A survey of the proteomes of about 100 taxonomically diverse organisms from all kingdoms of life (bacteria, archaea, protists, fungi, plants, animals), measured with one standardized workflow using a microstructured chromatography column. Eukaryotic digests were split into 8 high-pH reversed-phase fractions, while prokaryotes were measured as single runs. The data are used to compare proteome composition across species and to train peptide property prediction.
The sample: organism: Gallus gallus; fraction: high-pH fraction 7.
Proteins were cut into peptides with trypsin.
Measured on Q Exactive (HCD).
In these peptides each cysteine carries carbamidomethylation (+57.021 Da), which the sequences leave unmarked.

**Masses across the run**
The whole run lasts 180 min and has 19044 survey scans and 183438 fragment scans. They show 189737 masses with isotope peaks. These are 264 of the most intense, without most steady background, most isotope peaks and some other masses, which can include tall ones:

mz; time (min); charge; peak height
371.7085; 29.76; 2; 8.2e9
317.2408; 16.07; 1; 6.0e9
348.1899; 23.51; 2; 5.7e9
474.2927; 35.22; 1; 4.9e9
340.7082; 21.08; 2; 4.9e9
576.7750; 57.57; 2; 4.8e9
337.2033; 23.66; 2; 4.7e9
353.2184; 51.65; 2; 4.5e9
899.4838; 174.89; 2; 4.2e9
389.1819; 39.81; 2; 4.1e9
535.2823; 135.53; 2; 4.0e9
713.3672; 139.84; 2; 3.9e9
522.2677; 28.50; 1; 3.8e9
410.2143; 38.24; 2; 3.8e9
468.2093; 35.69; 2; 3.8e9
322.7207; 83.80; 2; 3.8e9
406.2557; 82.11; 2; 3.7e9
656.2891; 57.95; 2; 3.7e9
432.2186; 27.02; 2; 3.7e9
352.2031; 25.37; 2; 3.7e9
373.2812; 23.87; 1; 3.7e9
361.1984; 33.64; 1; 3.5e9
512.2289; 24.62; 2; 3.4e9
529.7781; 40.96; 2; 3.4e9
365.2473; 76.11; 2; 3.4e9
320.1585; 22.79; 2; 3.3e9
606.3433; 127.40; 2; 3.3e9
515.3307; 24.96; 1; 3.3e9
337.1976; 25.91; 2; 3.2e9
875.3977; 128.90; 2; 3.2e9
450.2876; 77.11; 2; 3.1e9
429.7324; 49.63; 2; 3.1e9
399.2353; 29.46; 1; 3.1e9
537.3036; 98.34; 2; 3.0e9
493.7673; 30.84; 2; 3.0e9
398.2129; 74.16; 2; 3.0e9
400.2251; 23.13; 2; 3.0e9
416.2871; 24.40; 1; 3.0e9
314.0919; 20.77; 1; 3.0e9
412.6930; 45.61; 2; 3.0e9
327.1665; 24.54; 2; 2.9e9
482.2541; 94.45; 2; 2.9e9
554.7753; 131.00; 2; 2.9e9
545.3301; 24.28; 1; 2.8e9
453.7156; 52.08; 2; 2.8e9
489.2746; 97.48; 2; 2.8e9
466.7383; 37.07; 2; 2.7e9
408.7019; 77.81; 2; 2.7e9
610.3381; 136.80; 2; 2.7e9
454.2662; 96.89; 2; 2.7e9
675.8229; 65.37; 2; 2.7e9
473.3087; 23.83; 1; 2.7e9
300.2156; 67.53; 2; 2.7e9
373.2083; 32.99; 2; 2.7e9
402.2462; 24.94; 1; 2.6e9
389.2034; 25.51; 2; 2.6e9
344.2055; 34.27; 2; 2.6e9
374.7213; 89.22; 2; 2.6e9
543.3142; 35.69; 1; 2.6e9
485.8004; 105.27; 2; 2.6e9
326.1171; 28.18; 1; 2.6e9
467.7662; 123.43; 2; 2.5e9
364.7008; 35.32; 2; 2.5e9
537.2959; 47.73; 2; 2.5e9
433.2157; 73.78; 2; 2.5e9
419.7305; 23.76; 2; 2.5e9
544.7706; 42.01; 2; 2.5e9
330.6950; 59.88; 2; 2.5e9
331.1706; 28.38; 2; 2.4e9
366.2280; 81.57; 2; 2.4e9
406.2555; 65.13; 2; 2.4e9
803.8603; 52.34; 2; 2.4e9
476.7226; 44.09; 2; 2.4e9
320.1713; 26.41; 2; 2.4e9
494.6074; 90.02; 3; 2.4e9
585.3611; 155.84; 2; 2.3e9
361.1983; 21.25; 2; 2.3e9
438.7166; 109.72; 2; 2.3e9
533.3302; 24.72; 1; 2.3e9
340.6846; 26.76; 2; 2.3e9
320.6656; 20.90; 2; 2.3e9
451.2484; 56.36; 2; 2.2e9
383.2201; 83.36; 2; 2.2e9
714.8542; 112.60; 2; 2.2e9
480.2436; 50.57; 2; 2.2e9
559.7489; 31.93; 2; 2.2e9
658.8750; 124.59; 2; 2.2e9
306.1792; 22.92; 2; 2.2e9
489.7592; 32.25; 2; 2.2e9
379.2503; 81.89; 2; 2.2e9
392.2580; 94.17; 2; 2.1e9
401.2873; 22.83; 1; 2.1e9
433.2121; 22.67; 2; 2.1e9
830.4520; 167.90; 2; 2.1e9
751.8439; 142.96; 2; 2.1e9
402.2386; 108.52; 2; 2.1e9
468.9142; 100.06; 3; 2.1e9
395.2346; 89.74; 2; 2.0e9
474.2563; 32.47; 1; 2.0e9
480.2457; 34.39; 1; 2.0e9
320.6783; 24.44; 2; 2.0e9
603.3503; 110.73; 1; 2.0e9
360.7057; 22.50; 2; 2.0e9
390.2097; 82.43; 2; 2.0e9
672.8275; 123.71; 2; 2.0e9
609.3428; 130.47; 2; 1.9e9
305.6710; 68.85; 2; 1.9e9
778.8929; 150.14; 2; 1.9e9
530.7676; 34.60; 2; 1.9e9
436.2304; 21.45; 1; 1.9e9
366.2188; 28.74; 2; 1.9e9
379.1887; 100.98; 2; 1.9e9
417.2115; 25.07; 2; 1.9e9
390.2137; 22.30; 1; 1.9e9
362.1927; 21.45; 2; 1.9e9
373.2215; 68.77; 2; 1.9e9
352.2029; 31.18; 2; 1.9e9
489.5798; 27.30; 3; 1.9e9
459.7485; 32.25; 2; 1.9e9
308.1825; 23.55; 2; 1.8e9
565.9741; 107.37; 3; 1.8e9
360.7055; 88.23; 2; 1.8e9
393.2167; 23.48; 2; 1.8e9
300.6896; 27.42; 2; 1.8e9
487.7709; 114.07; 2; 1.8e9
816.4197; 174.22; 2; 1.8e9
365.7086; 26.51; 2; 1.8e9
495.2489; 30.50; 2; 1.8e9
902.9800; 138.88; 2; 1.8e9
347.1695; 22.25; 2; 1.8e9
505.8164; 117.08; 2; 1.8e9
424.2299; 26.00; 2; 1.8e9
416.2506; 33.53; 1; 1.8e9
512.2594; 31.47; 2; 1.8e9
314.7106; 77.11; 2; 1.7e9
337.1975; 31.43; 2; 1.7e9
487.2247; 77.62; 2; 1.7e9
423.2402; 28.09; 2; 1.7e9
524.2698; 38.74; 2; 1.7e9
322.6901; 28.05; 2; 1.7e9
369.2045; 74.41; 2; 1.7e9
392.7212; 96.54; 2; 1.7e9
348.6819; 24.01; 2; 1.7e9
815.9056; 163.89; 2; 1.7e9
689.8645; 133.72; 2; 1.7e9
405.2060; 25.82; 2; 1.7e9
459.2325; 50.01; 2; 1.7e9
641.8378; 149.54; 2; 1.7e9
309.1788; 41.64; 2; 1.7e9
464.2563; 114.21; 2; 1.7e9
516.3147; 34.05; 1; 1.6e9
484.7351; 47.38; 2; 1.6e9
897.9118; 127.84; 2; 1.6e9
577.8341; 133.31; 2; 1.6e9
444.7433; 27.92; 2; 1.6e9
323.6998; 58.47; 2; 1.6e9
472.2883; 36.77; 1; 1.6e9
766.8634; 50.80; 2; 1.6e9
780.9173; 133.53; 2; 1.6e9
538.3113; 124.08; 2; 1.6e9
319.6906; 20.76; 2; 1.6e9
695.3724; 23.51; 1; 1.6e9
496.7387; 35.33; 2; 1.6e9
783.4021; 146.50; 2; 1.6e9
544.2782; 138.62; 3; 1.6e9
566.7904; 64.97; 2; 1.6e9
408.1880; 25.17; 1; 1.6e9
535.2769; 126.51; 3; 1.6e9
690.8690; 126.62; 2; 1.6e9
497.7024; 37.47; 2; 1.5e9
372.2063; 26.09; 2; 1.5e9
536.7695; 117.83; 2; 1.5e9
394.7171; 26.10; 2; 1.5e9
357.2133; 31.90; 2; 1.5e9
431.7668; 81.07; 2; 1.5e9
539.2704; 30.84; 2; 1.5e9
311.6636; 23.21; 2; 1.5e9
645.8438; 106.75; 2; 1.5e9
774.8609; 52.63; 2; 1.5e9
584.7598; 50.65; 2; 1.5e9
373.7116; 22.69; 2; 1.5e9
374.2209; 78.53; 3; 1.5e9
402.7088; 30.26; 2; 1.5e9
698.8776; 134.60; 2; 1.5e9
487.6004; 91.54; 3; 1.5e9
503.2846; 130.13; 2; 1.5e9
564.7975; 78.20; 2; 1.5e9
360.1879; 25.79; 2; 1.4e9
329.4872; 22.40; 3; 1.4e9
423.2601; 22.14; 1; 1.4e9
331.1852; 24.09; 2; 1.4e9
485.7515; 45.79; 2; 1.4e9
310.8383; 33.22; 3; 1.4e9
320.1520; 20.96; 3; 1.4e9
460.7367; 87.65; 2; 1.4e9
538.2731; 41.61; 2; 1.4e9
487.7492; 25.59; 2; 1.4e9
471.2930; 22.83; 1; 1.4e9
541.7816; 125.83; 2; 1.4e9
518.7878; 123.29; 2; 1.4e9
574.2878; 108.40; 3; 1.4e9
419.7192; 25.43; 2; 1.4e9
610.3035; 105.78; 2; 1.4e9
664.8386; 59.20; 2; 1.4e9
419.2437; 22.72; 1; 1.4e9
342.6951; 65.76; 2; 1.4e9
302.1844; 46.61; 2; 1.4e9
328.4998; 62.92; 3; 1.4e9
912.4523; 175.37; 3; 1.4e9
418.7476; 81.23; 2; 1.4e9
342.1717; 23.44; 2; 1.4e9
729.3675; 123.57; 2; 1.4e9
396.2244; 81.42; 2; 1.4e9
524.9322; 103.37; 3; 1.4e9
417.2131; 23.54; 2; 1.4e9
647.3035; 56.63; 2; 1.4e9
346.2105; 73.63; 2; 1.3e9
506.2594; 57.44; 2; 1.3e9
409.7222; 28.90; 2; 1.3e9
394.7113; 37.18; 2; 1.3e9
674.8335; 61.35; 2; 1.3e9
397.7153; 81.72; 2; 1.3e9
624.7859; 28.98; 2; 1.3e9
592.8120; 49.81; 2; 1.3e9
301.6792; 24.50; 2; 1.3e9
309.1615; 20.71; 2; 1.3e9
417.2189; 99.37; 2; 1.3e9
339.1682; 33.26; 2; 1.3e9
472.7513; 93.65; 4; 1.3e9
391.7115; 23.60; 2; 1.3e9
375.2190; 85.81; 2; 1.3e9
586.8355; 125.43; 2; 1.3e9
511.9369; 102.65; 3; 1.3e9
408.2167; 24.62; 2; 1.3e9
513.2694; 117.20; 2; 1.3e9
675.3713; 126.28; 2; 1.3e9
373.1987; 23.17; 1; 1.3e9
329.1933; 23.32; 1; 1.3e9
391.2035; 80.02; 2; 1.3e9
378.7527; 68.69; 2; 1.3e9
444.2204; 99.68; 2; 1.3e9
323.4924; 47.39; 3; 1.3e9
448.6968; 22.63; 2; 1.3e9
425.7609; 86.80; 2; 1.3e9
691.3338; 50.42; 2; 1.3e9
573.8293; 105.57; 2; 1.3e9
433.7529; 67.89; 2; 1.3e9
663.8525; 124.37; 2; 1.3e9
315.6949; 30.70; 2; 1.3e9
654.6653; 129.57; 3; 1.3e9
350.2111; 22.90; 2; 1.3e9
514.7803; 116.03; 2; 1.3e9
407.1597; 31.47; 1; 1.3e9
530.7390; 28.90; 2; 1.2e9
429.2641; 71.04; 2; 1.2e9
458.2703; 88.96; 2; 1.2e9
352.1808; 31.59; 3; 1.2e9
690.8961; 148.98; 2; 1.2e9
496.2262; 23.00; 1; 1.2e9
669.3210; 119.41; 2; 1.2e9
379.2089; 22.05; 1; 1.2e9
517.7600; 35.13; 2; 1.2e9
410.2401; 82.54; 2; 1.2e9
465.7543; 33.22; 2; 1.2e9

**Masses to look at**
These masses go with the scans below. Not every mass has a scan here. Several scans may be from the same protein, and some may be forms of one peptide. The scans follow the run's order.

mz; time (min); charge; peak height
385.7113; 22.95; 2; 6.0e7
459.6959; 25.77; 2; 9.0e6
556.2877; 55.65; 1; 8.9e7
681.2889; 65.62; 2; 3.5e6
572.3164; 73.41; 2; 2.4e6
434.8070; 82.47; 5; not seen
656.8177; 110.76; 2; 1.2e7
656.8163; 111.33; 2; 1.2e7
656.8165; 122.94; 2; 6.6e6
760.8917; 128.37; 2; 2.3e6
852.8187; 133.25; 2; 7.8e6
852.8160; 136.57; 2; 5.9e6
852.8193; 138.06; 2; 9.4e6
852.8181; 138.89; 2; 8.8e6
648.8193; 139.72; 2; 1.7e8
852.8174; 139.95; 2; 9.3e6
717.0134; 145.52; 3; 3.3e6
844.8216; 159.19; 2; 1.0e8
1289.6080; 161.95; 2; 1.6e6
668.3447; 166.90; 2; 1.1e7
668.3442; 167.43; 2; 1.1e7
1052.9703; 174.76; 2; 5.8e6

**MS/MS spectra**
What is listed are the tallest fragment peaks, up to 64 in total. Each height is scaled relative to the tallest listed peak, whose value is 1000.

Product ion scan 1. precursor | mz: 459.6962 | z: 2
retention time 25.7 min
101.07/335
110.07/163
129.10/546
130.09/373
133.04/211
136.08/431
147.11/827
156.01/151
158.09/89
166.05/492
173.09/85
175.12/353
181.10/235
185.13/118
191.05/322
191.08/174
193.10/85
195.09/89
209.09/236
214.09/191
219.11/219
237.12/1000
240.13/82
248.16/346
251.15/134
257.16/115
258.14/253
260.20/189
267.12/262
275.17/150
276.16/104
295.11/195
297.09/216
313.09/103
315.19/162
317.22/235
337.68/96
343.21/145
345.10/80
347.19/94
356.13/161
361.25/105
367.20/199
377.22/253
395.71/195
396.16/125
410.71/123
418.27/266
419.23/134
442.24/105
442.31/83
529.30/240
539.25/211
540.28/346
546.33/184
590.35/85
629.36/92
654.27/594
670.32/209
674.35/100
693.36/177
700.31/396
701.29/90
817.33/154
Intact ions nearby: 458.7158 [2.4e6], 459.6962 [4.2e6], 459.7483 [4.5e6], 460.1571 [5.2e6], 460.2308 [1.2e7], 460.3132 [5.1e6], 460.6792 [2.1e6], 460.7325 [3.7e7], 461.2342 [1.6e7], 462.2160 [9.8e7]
Peak identities:
- y(1)-H2O, 129.10
- y(1)-NH3, 130.09
- imm(Y), 136.08
- y(1), 147.11
- a(2), 237.12
- internal DGDG, 345.10
- y(3), 367.20
- y(5), 539.25
- y(6), 654.27
- y(7), 817.33
Match: TYDGDGYK
Posterior probability: 90%

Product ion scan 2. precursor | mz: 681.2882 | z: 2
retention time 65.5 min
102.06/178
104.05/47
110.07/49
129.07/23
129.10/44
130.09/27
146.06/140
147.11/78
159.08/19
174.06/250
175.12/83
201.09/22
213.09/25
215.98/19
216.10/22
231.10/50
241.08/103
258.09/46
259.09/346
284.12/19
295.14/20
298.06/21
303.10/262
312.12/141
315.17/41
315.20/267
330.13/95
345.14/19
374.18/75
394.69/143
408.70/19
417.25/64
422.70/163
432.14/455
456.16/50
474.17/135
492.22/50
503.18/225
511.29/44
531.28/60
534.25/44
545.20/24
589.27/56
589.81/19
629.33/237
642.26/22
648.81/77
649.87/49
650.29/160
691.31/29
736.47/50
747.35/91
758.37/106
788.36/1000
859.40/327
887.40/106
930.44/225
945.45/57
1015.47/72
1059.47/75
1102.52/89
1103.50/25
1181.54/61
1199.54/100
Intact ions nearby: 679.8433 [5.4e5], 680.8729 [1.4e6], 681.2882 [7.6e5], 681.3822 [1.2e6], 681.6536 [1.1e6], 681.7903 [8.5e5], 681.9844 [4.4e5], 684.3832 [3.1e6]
Peak identities:
- imm(E), 102.06
- imm(M), 104.05
- y(1)-H2O, 129.10
- y(1)-NH3, 130.09
- a(1), 146.06
- y(1), 147.11
- b(1), 174.06
- internal EA, 201.09
- internal EE-CO, 231.10
- internal EE-H2O, 241.08
- internal PC, 258.09
- internal EE, 259.09
- b(2), 303.10
- internal EEA-H2O, 312.12
- y(3), 315.20
- internal EEA, 330.13
- y(7)++, 394.69
- b(3), 432.14
- internal PCSE, 474.17
- b(4), 503.18
- y(5), 531.28
- internal PCSEPA, 642.26
- y(6), 691.31
- y(7), 788.36
- y(8), 859.40
- y(9), 930.44
- y(10), 1059.47
Match: (+42.01)-MEEAAPCSEPAK
Posterior probability: 99%

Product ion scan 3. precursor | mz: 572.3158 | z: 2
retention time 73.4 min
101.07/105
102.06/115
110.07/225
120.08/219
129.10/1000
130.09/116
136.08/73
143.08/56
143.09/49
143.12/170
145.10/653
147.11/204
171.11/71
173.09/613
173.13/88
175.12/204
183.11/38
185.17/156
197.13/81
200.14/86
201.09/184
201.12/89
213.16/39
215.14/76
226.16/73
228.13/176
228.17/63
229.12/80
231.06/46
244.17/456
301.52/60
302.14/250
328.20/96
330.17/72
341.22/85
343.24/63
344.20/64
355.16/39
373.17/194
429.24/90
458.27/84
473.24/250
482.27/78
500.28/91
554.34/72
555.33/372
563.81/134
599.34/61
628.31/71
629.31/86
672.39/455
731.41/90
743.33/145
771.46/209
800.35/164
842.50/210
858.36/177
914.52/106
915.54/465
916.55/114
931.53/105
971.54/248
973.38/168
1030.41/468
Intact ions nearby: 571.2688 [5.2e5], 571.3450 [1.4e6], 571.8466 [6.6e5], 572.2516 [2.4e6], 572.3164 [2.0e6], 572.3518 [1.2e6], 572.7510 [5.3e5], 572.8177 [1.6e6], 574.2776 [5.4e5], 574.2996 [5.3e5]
Peak identities:
- imm(E), 102.06
- y(1)-H2O, 129.10
- y(1)-NH3, 130.09
- a(2), 145.10
- y(1), 147.11
- b(2), 173.09
- y(2)-H2O, 226.16
- y(2), 244.17
- b(3), 302.14
- internal VTE, 330.17
- y(3), 343.24
- b(4)-H2O, 355.16
- b(4), 373.17
- internal VVTE, 429.24
- prec-NH3++, 563.81
- y(6), 672.39
- y(7), 771.46
- y(8), 842.50
- y(9), 971.54
Match: TAEAVVTEVPK
Posterior probability: 99%

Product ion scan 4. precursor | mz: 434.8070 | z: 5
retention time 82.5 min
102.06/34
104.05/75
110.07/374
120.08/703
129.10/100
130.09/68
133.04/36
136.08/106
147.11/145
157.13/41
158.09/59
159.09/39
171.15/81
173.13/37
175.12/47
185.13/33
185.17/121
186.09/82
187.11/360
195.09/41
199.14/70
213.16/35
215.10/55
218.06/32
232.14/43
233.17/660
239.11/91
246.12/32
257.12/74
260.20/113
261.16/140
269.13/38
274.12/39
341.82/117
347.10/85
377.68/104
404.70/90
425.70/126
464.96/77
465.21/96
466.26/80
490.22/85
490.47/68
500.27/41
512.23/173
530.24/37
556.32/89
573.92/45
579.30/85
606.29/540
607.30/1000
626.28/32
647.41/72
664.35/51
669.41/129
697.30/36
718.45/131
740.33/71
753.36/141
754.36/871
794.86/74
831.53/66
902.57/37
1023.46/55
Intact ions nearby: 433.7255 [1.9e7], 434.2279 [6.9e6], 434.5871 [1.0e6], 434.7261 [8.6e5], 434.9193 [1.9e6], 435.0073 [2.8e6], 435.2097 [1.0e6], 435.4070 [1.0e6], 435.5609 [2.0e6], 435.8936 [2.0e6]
Peak identities:
- imm(E), 102.06
- imm(M), 104.05
- imm(H), 110.07
- imm(C(cam)), 133.04
- y(1)-NH3, 158.09
- imm(W), 159.09
- y(1), 175.12
- a(2), 185.17
- b(2), 213.16
- y(2), 232.14
- y(8)+++, 341.82
- y(4), 466.26
- y(8)++, 512.23
- y(13)+++, 530.24
- y(14)+++, 573.92
- y(5), 626.28
- y(6), 740.33
- y(13)++, 794.86
- y(8), 1023.46
Match: LVTHMGEIEHPWNCPHGR
Posterior probability: 95%

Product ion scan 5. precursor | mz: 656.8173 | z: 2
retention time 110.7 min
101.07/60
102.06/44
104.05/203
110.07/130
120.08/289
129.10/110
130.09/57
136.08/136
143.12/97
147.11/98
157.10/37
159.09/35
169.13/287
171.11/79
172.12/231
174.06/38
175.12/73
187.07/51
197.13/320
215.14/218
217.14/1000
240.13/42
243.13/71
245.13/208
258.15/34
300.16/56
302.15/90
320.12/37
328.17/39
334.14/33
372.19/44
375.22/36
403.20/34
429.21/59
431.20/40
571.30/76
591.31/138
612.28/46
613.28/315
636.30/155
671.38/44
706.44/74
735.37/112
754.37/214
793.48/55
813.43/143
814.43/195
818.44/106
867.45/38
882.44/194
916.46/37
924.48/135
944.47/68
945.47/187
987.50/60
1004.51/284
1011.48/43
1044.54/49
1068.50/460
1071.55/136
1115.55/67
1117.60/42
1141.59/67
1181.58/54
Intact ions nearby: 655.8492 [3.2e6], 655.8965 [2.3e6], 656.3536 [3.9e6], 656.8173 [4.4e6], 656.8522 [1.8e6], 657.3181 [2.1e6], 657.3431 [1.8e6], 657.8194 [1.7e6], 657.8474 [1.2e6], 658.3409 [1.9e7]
Peak identities:
- imm(E), 102.06
- imm(M), 104.05
- imm(F), 120.08
- y(1)-H2O, 129.10
- y(1)-NH3, 130.09
- y(1), 147.11
- a(2), 217.14
- b(2), 245.13
- y(2)-H2O, 258.15
- internal LGE, 300.16
- b(3), 302.15
- internal GEF, 334.14
- y(3), 375.22
- a(4), 403.20
- b(4), 431.20
- y(5), 636.30
- y(6)-CH4SO, 671.38
- y(6), 735.37
- y(7)-CH4SO, 818.44
- y(7), 882.44
- y(9)-CH4SO, 1004.51
- y(8), 1011.48
- y(9), 1068.50
- y(10), 1181.58
Match: MLGEFVNM(+15.99)VEK
Posterior probability: 99%

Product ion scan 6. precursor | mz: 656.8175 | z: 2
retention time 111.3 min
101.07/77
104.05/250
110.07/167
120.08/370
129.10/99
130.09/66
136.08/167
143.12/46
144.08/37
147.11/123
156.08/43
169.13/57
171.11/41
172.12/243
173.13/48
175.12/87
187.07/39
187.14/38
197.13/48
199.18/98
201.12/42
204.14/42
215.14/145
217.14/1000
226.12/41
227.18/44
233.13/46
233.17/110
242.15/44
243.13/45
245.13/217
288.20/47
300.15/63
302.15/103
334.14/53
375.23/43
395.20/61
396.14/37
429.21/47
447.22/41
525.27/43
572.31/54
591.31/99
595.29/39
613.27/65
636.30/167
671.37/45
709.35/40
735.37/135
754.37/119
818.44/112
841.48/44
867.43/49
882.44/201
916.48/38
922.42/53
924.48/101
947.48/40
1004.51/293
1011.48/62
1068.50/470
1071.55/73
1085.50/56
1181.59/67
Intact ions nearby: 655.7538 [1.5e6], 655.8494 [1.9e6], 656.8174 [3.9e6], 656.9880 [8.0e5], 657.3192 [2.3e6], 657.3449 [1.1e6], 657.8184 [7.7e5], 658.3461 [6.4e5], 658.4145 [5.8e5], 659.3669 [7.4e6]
Same precursor as scan 5. The peaks in common include scan 5's y(1), y(3), y(5), y(6), y(7), y(8), y(9) and y(10).
Peak identities:
- imm(M), 104.05
- imm(F), 120.08
- y(1)-H2O, 129.10
- y(1)-NH3, 130.09
- internal LG-CO, 143.12
- y(1), 147.11
- internal LG, 171.11
- internal GE, 187.07
- a(2), 217.14
- b(2), 245.13
- internal LGE, 300.15
- b(3), 302.15
- internal GEF, 334.14
- y(3), 375.23
- y(5)-CH4SO, 572.31
- y(5), 636.30
- y(6)-CH4SO, 671.37
- y(6), 735.37
- y(7)-CH4SO, 818.44
- y(7), 882.44
- y(8)-CH4SO, 947.48
- y(9)-CH4SO, 1004.51
- y(8), 1011.48
- y(9), 1068.50
- y(10), 1181.59
Match: MLGEFVNM(+15.99)VEK
Posterior probability: 99%

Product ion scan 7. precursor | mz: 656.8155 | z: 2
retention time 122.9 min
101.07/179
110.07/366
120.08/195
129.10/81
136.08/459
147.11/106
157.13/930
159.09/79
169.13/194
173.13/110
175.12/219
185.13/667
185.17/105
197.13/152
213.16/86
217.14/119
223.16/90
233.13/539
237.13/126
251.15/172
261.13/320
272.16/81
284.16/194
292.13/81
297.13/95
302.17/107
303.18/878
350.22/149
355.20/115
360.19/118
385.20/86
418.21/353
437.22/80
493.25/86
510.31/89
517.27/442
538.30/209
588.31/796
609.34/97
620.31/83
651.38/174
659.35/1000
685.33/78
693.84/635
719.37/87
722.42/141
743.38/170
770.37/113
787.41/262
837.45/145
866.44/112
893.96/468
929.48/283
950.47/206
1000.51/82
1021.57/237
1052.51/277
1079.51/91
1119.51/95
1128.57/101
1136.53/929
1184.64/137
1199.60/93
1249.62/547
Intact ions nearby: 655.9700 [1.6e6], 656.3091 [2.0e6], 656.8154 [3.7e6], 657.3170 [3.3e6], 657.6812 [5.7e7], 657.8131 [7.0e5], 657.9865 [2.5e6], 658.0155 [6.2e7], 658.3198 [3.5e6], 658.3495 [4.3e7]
Peak identities:
- imm(F), 120.08
- y(1)-H2O, 129.10
- y(1), 147.11
- b(2)-CH4SO, 197.13
- a(2), 233.13
- b(2), 261.13
- y(6)++, 360.19
- y(5), 620.31
- y(6), 719.37
- b(7)-CH4SO, 743.38
- y(7), 866.44
- y(9), 1052.51
Match: M(+15.99)LGEFVNMVEK
Posterior probability: 55%

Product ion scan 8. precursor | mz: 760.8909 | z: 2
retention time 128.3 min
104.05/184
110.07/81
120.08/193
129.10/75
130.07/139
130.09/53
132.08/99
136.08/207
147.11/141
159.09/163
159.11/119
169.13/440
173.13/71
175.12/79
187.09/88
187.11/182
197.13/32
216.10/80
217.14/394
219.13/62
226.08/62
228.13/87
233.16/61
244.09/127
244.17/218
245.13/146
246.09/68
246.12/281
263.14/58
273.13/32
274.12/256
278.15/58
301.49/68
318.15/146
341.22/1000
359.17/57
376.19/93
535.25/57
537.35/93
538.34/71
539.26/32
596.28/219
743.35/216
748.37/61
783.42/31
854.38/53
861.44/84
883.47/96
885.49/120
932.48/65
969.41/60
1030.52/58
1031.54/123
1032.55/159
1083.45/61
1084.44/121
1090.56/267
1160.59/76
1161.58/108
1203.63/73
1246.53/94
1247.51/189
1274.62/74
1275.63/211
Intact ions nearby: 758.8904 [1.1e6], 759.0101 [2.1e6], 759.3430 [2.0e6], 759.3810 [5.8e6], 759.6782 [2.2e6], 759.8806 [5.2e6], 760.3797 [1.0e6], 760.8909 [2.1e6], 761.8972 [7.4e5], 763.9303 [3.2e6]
Peak identities:
- imm(M), 104.05
- y(1)-H2O, 129.10
- y(1)-NH3, 130.09
- y(1), 147.11
- a(2), 159.11
- b(2), 187.11
- y(2), 278.15
- b(3), 318.15
- y(4), 535.25
- y(6), 748.37
- y(8), 932.48
- y(10), 1090.56
- y(11), 1203.63
Match: SVMIGTALNVQEMK
Posterior probability: 99%

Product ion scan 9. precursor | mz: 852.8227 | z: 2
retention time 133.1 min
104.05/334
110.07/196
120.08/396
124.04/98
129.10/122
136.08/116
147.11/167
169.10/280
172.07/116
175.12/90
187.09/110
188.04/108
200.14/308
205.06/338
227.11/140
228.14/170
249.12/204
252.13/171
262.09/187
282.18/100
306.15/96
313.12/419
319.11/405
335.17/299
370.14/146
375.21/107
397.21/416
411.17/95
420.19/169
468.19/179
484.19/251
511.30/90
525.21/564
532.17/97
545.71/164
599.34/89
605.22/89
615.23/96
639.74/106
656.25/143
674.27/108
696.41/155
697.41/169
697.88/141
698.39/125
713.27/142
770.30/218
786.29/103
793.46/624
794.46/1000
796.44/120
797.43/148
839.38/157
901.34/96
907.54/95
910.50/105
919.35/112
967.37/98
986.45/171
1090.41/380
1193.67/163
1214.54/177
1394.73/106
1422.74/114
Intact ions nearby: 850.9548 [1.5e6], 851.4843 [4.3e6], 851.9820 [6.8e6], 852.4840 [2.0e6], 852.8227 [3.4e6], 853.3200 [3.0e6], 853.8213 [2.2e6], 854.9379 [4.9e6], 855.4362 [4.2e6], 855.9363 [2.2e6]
Peak identities:
- imm(M), 104.05
- imm(F), 120.08
- internal GGG, 172.07
- y(2)-CH4SO, 249.12
- internal GGM(+15.99), 262.09
- y(3)-CH4SO, 306.15
- y(2), 313.12
- internal GGGM(+15.99), 319.11
- y(3), 370.14
- b(4)-H2O, 411.17
- y(5)-CH4SO, 420.19
- b(5)-H2O, 468.19
- y(5), 484.19
- b(6)-H2O, 525.21
- y(6), 615.23
- b(7)-H2O, 656.25
- b(7), 674.27
- b(8)-H2O, 713.27
- b(9)-H2O, 770.30
- y(9), 786.29
- b(10)-H2O, 901.34
- b(10), 919.35
- y(12)-CH4SO, 967.37
- b(13), 1090.41
Match: EPAMGGMGGMGGGMGGGM(+15.99)F
Posterior probability: 90%

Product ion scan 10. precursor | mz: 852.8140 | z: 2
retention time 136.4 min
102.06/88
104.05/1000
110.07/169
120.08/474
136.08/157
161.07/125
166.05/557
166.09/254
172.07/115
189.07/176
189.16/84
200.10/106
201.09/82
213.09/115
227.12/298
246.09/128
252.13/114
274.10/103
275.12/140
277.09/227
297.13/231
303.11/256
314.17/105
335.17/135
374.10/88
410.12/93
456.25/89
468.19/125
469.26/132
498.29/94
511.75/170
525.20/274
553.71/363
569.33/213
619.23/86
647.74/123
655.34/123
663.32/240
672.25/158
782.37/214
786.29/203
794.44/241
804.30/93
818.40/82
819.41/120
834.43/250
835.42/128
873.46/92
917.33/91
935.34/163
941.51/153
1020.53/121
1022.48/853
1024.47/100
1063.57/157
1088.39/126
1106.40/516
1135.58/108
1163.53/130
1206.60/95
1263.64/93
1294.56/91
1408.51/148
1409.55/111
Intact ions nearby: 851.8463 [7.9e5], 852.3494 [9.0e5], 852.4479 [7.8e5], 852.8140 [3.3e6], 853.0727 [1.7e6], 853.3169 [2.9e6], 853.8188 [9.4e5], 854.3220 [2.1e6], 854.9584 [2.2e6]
Peak identities:
- a(1), 102.06
- imm(M), 104.05
- imm(F), 120.08
- y(1), 166.09
- internal GGG, 172.07
- internal MGG, 246.09
- y(2), 297.13
- internal GGMG, 303.11
- y(5), 468.19
- b(6)-H2O, 525.20
- b(7)-H2O, 672.25
- b(9)-H2O, 786.29
- b(9), 804.30
- b(10)-H2O, 917.33
- b(10), 935.34
- b(13)-H2O, 1088.39
- b(13), 1106.40
- b(17), 1408.51
Match: EPAMGGM(+15.99)GGMGGGMGGGMF
Posterior probability: 45%
Other contenders: EPAM(+15.99)GGMGGMGGGMGGGMF, probability 45%
The doubt is over which residue is modified.

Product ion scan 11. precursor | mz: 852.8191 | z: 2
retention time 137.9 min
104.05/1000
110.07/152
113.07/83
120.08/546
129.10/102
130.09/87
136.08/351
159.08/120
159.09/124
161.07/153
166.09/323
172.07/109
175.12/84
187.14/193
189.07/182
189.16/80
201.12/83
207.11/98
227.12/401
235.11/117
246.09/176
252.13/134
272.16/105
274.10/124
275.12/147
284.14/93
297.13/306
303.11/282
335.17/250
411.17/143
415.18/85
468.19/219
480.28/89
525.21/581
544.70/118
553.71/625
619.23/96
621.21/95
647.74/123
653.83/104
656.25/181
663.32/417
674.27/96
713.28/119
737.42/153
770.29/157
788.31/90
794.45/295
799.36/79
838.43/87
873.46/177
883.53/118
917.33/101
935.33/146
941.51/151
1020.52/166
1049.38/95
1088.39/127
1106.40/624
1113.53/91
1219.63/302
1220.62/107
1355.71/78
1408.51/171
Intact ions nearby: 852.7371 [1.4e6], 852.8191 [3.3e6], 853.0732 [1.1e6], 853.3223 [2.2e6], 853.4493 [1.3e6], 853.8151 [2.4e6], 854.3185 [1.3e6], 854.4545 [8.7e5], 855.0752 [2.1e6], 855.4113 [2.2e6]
Peak identities:
- imm(M), 104.05
- imm(F), 120.08
- internal MG-CO, 161.07
- y(1), 166.09
- internal GGG, 172.07
- internal MG, 189.07
- internal MGG, 246.09
- y(2), 297.13
- internal GGMG, 303.11
- y(4), 411.17
- y(5), 468.19
- b(6)-H2O, 525.21
- y(7), 656.25
- b(7), 674.27
- y(8), 713.28
- y(9), 770.29
- b(9), 788.31
- y(10), 917.33
- b(10), 935.33
- b(12), 1049.38
- b(13)-H2O, 1088.39
- b(13), 1106.40
- b(17), 1408.51
Match: EPAMGGMGGM(+15.99)GGGMGGGMF
Posterior probability: 90%

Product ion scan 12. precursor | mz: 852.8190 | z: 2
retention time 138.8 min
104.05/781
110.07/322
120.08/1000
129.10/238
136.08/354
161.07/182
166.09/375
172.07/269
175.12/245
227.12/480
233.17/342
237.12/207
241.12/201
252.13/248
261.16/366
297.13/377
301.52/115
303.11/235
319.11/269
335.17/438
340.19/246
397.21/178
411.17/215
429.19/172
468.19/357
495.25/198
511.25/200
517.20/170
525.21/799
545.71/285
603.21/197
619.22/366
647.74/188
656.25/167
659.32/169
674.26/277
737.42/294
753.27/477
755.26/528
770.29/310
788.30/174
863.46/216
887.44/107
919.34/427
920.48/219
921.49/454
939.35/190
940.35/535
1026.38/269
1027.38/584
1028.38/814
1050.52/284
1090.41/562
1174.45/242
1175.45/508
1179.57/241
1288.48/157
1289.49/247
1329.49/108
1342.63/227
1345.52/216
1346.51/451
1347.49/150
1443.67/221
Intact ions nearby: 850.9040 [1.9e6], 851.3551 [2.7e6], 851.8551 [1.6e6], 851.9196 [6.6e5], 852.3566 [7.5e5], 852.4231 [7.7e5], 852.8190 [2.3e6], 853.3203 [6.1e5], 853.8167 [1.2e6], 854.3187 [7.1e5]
Same precursor as scan 11. A modification may sit on another residue here, which would move the fragments between the two sites. Shared peaks include that scan's b(7), b(9), y(1), y(2), y(4) and y(5).
Peak identities:
- imm(M), 104.05
- imm(F), 120.08
- y(1), 166.09
- internal GGG, 172.07
- y(2), 297.13
- internal GGMG, 303.11
- internal GGGM(+15.99), 319.11
- y(4), 411.17
- b(4), 429.19
- y(5), 468.19
- b(6)-H2O, 525.21
- b(7)-H2O, 656.25
- b(7), 674.26
- b(9)-H2O, 770.29
- b(9), 788.30
- b(10), 919.34
- b(13), 1090.41
Match: EPAMGGMGGMGGGM(+15.99)GGGMF
Posterior probability: 98%

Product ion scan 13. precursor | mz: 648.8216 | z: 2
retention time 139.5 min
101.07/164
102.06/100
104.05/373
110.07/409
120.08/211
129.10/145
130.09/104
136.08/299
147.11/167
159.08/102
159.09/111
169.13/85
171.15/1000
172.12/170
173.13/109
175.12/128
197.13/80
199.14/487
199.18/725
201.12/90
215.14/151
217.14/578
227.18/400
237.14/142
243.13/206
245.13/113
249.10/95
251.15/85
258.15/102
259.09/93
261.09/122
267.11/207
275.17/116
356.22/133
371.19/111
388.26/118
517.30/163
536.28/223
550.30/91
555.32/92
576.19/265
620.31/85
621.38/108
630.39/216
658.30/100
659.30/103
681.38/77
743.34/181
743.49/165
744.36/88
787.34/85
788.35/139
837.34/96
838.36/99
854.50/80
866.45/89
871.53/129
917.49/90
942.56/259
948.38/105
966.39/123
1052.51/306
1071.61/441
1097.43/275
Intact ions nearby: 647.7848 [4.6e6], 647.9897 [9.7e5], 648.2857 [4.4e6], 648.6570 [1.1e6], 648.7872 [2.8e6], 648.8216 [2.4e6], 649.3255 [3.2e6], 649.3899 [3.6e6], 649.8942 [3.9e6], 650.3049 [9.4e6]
Against scan 5, the neutral mass is about 15.99 Da lighter. Shared peaks include that scan's b(2) and y(1). Moved by the same mass: that scan's y(5) to 620.31, y(7) to 866.45, y(9) to 1052.51.
Peak identities:
- imm(E), 102.06
- imm(M), 104.05
- imm(F), 120.08
- y(1)-H2O, 129.10
- y(1)-NH3, 130.09
- y(1), 147.11
- a(2), 217.14
- b(2), 245.13
- y(2)-H2O, 258.15
- y(5), 620.31
- y(7), 866.45
- y(9), 1052.51
Match: MLGEFVNMVEK
Posterior probability: 65%

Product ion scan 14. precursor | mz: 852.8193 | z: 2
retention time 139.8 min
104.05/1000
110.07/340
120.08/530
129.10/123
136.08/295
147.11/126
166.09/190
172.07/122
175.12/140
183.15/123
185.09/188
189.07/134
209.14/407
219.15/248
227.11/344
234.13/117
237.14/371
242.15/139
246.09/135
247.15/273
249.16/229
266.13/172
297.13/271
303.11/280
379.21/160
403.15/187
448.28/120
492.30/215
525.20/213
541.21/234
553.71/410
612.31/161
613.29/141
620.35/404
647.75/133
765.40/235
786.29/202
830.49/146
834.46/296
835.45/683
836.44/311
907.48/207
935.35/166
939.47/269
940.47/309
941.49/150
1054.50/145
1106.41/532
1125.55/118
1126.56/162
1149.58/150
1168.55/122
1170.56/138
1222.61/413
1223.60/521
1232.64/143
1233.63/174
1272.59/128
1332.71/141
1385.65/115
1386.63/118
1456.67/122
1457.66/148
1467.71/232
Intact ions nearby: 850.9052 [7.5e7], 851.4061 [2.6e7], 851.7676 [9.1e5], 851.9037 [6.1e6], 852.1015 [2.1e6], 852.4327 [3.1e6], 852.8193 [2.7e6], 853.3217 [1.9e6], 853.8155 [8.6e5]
Same precursor as scan 11, but 2 min later. A modification may sit on another residue here, which would move the fragments between the two sites. Recurring here: that scan's b(10), b(13), y(1) and y(2).
Peak identities:
- imm(M), 104.05
- imm(F), 120.08
- y(1), 166.09
- internal GGG, 172.07
- internal GGM, 246.09
- y(2), 297.13
- internal GGMG, 303.11
- b(6)-H2O, 541.21
- b(9)-H2O, 786.29
- b(10), 935.35
- b(13), 1106.41
Match: EPAM(+15.99)GGMGGMGGGMGGGMF
Posterior probability: 55%
Other contenders: EPAMGGM(+15.99)GGMGGGMGGGMF, probability 5%
The doubt is over which residue is modified.

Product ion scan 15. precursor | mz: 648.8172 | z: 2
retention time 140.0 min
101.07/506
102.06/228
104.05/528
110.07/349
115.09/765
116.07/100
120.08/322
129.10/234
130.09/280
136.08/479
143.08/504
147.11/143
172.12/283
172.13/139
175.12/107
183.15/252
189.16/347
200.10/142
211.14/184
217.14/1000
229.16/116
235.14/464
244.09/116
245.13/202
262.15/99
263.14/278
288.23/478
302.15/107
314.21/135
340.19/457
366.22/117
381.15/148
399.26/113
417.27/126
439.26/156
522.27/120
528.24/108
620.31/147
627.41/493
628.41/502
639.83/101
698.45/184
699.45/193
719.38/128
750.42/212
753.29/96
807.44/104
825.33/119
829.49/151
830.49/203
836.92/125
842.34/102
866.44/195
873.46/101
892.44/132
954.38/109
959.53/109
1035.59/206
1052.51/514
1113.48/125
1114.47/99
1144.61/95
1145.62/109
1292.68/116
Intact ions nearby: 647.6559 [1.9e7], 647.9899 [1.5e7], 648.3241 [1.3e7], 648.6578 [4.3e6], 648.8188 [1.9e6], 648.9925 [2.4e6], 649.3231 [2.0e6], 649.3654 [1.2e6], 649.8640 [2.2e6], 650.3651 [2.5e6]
Against scan 5, this peptide measures about 16.00 Da lighter. Shared peaks include scan 5's b(2), b(3) and y(1). Moved by the same mass: that scan's y(5) to 620.31, y(6) to 719.38, y(7) to 866.44, y(9) to 1052.51.
Peak identities:
- imm(E), 102.06
- imm(M), 104.05
- imm(F), 120.08
- y(1)-H2O, 129.10
- y(1)-NH3, 130.09
- y(1), 147.11
- a(2), 217.14
- b(2), 245.13
- b(3), 302.15
- y(5), 620.31
- y(6), 719.38
- y(7), 866.44
- y(9), 1052.51
Match: MLGEFVNMVEK
Posterior probability: 90%

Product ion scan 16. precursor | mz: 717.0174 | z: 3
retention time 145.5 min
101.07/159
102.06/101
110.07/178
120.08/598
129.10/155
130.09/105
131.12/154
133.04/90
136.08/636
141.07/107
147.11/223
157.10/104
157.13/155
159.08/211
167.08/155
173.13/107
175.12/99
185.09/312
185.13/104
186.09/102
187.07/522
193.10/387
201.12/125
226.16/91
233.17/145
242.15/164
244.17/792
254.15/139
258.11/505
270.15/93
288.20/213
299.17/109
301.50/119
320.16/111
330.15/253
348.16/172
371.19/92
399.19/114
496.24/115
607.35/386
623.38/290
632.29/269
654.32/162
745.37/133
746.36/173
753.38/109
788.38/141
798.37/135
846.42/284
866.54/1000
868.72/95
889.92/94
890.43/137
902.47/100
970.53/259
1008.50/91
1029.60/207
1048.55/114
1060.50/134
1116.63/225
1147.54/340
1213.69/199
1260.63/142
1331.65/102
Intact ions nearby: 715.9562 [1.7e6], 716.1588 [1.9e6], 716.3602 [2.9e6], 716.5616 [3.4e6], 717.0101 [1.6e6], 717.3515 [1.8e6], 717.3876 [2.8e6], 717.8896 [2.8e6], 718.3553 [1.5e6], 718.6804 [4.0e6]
Peak identities:
- imm(E), 102.06
- imm(H), 110.07
- y(1)-H2O, 129.10
- y(1)-NH3, 130.09
- imm(C(cam)), 133.04
- y(1), 147.11
- a(2), 159.08
- b(2), 187.07
- b(3), 258.11
- b(4), 371.19
- y(5), 632.29
- y(6), 745.37
- y(13)++, 746.36
- y(7), 846.42
- y(16)++, 889.92
- y(16)++ M+1, 890.43
- y(9), 1060.50
- y(10), 1147.54
- y(11), 1260.63
- y(12), 1331.65
Match: GEALSSLCALSDVTISTCHK
Posterior probability: 90%

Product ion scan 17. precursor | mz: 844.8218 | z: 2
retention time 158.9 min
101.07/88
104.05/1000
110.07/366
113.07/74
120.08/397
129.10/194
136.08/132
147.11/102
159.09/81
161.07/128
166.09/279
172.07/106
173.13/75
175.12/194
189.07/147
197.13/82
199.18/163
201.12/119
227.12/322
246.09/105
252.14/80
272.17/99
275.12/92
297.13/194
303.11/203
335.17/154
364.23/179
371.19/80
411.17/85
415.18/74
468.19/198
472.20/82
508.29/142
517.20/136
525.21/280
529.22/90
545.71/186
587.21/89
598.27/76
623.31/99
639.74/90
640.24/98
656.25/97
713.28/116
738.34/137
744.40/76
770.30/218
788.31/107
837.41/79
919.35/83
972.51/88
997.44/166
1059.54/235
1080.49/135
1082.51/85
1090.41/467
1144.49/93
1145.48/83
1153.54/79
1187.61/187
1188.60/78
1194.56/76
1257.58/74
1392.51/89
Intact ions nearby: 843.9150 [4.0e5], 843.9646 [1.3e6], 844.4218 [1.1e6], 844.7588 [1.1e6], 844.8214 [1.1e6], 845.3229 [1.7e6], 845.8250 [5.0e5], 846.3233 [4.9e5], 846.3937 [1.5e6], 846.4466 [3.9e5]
Compared with scan 12, the neutral mass is about 15.99 Da lighter. The peaks in common include scan 12's b(9), b(10), b(13), y(1), y(2), y(4) and y(5).
Peak identities:
- imm(M), 104.05
- imm(F), 120.08
- y(1), 166.09
- internal GGG, 172.07
- internal MGG, 246.09
- y(2), 297.13
- internal GGMG, 303.11
- y(4), 411.17
- y(5), 468.19
- b(6)-H2O, 525.21
- y(7), 656.25
- y(8), 713.28
- y(9), 770.30
- b(9), 788.31
- b(10), 919.35
- b(13), 1090.41
- b(17), 1392.51
Match: EPAMGGMGGMGGGMGGGMF
Posterior probability: 99%

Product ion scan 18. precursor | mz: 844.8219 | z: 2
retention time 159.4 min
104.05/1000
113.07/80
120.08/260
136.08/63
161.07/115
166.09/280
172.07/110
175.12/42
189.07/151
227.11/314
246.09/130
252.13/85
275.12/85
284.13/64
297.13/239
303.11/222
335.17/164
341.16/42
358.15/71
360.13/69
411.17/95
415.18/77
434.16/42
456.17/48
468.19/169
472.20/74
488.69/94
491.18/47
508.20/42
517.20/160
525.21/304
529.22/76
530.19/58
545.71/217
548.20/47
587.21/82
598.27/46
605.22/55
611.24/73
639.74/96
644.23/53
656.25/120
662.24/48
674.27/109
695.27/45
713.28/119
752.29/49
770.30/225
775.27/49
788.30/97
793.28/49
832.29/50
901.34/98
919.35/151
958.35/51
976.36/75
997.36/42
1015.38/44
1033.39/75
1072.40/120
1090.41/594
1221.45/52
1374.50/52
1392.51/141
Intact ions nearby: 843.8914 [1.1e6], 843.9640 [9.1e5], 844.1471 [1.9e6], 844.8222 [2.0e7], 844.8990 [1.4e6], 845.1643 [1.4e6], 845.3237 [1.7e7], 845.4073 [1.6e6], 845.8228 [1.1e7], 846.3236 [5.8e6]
Same precursor as scan 17. The peaks in common include that scan's b(17), y(1), y(2), y(4), y(5), y(7), y(8) and y(9).
Peak identities:
- imm(M), 104.05
- imm(F), 120.08
- internal MG-CO, 161.07
- y(1), 166.09
- internal GGG, 172.07
- internal MG, 189.07
- internal MGG, 246.09
- y(2), 297.13
- internal GGMG, 303.11
- y(4), 411.17
- y(5), 468.19
- b(6)-H2O, 525.21
- y(7), 656.25
- b(7), 674.27
- y(8), 713.28
- y(9), 770.30
- b(9), 788.30
- y(10), 901.34
- b(10), 919.35
- y(11), 958.35
- b(11), 976.36
- y(12), 1015.38
- b(12), 1033.39
- b(13)-H2O, 1072.40
- b(13), 1090.41
- b(14), 1221.45
- b(17)-H2O, 1374.50
- b(17), 1392.51
Match: EPAMGGMGGMGGGMGGGMF
Posterior probability: 99%

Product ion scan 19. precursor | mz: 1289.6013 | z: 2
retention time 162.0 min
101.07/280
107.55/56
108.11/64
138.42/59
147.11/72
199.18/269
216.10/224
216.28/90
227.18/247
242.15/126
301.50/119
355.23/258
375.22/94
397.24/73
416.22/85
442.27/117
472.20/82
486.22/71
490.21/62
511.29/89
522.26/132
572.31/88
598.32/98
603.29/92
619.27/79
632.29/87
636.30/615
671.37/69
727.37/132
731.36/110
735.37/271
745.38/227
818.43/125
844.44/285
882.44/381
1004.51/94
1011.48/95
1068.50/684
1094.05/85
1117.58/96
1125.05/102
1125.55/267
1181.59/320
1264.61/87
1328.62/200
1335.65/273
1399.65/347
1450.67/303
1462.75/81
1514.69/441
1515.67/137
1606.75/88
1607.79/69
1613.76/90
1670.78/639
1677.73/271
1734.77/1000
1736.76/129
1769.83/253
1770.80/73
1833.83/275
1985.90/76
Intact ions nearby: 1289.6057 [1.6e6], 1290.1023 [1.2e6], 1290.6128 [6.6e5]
Compared with scan 6, the neutral mass is about 1265.57 Da heavier. Recurring here: that scan's y(1), y(3), y(5), y(6), y(7), y(8), y(9) and y(10).
Peak identities:
- imm(Q), 101.07
- y(1), 147.11
- a(2), 199.18
- internal QS, 216.10
- b(2), 227.18
- internal LQ, 242.15
- b(3), 355.23
- y(3), 375.22
- internal LQSS, 416.22
- b(4), 442.27
- b(5)-H2O, 511.29
- y(4), 522.26
- y(5)-CH4SO, 572.31
- b(6)-H2O, 598.32
- y(5)-NH3, 619.27
- y(5), 636.30
- y(6)-CH4SO, 671.37
- b(7)-H2O, 727.37
- y(6), 735.37
- b(7), 745.38
- b(8), 844.44
- y(7), 882.44
- y(9)-CH4SO, 1004.51
- y(8), 1011.48
- y(9), 1068.50
- y(10)-CH4SO, 1117.58
- y(10), 1181.59
- y(11), 1328.62
- y(12), 1399.65
- y(13), 1514.69
- y(14)-CH4SO, 1613.76
- y(15)-CH4SO, 1670.78
- y(14), 1677.73
- y(15), 1734.77
- y(16)-CH4SO, 1769.83
- y(16), 1833.83
Match: ILQSSSEVGYDAM(+15.99)LGEFVNM(+15.99)VEK
Posterior probability: 99%

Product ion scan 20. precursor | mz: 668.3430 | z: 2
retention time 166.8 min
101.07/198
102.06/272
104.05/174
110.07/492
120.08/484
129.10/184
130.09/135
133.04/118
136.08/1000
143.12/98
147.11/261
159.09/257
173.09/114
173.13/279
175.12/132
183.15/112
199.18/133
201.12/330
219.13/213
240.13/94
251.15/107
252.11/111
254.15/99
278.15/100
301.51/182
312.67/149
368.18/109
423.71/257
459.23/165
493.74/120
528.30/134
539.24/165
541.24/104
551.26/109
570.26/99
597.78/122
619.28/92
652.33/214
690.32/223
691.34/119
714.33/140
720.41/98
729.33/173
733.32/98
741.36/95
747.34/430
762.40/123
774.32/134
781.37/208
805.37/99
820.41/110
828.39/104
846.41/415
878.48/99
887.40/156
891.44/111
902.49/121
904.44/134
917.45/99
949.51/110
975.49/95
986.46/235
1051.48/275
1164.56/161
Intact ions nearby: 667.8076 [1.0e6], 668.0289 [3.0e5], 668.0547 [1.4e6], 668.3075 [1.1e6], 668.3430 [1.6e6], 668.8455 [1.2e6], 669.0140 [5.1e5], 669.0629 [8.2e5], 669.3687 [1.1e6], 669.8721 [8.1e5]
Peak identities:
- imm(M), 104.05
- b(2), 173.09
- y(2)-H2O, 201.12
- y(2), 219.13
- b(6), 619.28
- b(7), 690.32
- b(8)-H2O, 729.33
- b(8), 747.34
- b(9)-H2O, 828.39
- b(9), 846.41
- b(10), 917.45
- b(11)-H2O, 986.46
Match: TALM(+15.99)DAAGVASLLS
Posterior probability: 99%

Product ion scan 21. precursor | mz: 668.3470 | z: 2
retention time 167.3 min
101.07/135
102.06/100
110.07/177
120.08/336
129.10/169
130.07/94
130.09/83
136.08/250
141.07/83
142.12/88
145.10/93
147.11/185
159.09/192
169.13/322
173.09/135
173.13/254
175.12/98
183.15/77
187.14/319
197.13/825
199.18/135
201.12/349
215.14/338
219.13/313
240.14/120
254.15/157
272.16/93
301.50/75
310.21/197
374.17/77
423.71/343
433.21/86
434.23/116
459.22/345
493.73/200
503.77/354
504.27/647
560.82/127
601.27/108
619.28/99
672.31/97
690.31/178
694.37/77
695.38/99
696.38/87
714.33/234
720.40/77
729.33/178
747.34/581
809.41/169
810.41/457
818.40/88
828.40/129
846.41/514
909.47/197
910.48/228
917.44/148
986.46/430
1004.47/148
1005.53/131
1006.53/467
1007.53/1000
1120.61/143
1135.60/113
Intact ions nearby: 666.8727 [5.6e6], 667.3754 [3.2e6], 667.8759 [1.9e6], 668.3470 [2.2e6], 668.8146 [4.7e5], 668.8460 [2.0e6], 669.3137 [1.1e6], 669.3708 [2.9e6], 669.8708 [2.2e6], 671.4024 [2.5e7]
Same precursor as scan 20. Recurring here: scan 20's b(2), b(6), b(7), b(8), b(9), b(10) and y(2).
Peak identities:
- a(2), 145.10
- b(2), 173.09
- y(2)-H2O, 201.12
- y(2), 219.13
- b(4), 433.21
- b(6)-H2O, 601.27
- b(6), 619.28
- b(7)-H2O, 672.31
- b(7), 690.31
- b(8)-H2O, 729.33
- b(8), 747.34
- b(9)-H2O, 828.40
- b(9), 846.41
- b(10), 917.44
- b(11)-H2O, 986.46
- b(11), 1004.47
Match: TALM(+15.99)DAAGVASLLS
Posterior probability: 99%

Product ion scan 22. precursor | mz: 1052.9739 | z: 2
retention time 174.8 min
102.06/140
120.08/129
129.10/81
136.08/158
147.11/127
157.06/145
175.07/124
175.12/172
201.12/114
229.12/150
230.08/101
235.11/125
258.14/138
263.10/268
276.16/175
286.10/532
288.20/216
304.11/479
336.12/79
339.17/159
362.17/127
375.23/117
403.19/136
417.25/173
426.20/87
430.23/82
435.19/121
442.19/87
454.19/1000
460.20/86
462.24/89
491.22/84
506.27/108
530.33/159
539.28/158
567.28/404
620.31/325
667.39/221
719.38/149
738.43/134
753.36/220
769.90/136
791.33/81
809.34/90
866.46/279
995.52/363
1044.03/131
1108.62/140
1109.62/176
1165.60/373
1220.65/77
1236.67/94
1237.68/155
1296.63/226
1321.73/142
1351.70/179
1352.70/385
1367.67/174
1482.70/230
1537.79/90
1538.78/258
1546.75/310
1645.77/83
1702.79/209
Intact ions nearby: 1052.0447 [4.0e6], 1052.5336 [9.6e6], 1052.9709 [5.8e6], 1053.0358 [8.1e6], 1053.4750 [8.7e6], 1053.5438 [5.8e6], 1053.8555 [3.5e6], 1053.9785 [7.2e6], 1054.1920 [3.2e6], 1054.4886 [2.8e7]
Against scan 15, the neutral mass is about 808.31 Da heavier. Shared peaks include scan 15's y(1), y(5) and y(6).
Peak identities:
- imm(E), 102.06
- imm(F), 120.08
- y(1)-H2O, 129.10
- imm(Y), 136.08
- y(1), 147.11
- b(2)-H2O, 157.06
- b(2), 175.07
- y(2)-H2O, 258.14
- y(2), 276.16
- b(3)-H2O, 286.10
- b(3), 304.11
- internal GYD, 336.12
- b(4), 403.19
- internal VGYD, 435.19
- b(5)-H2O, 442.19
- b(5), 460.20
- y(4), 506.27
- y(5), 620.31
- y(6), 719.38
- b(8)-H2O, 791.33
- b(8), 809.34
- y(10), 1165.60
- y(11), 1296.63
- y(12), 1367.67
- y(13), 1482.70
- y(14), 1645.77
- y(15), 1702.79
Match: SSEVGYDAMLGEFVNMVEK
Posterior probability: 90%

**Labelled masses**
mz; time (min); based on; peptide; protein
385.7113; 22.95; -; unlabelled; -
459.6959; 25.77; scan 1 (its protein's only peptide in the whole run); TYDGDGYK; NUDT3 (rests on one peptide)
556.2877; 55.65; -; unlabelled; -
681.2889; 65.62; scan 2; (+42.01)-MEEAAPCSEPAK; PMS2
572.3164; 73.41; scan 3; TAEAVVTEVPK; HSPD1
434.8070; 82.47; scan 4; LVTHMGEIEHPWNCPHGR; PMS2
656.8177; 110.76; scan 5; MLGEFVNM(+15.99)VEK; HSPD1
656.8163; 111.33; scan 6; MLGEFVNM(+15.99)VEK; HSPD1
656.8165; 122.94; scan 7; M(+15.99)LGEFVNMVEK (uncertain); HSPD1, if the peptide is right
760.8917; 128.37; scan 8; SVMIGTALNVQEMK; PMS2
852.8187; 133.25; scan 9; EPAMGGMGGMGGGMGGGM(+15.99)F; HSPD1
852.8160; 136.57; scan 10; EPAMGGM(+15.99)GGMGGGMGGGMF (site uncertain); HSPD1
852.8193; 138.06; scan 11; EPAMGGMGGM(+15.99)GGGMGGGMF; HSPD1
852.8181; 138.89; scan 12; EPAMGGMGGMGGGM(+15.99)GGGMF; HSPD1
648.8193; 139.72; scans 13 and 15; MLGEFVNMVEK; HSPD1
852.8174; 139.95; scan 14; EPAM(+15.99)GGMGGMGGGMGGGMF (uncertain); HSPD1, if the peptide is right
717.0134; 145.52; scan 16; GEALSSLCALSDVTISTCHK; PMS2
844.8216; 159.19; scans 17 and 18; EPAMGGMGGMGGGMGGGMF; HSPD1
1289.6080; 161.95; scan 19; ILQSSSEVGYDAM(+15.99)LGEFVNM(+15.99)VEK; HSPD1
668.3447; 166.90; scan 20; TALM(+15.99)DAAGVASLLS; HSPD1
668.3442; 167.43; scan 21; TALM(+15.99)DAAGVASLLS; HSPD1
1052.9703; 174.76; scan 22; SSEVGYDAMLGEFVNMVEK; HSPD1

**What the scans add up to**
- Scans 2, 4, 8 and 16: 4 peptides of Mismatch repair endonuclease PMS2 (PMS2, F1NQJ3). These scans cover residues 1-12, 107-126, 822-835 and 837-854 of its 869 residues.
- Scans 3, 5, 6, 9, 10, 11, 12, 15, 17, 18, 19, 20, 21 and 22: 6 peptides of 60 kDa heat shock protein, mitochondrial (HSPD1, Q5ZL72). These scans cover residues 494-516, 527-551 and 555-573 of its 573 residues. Scans 7, 13 and 14 may belong here too.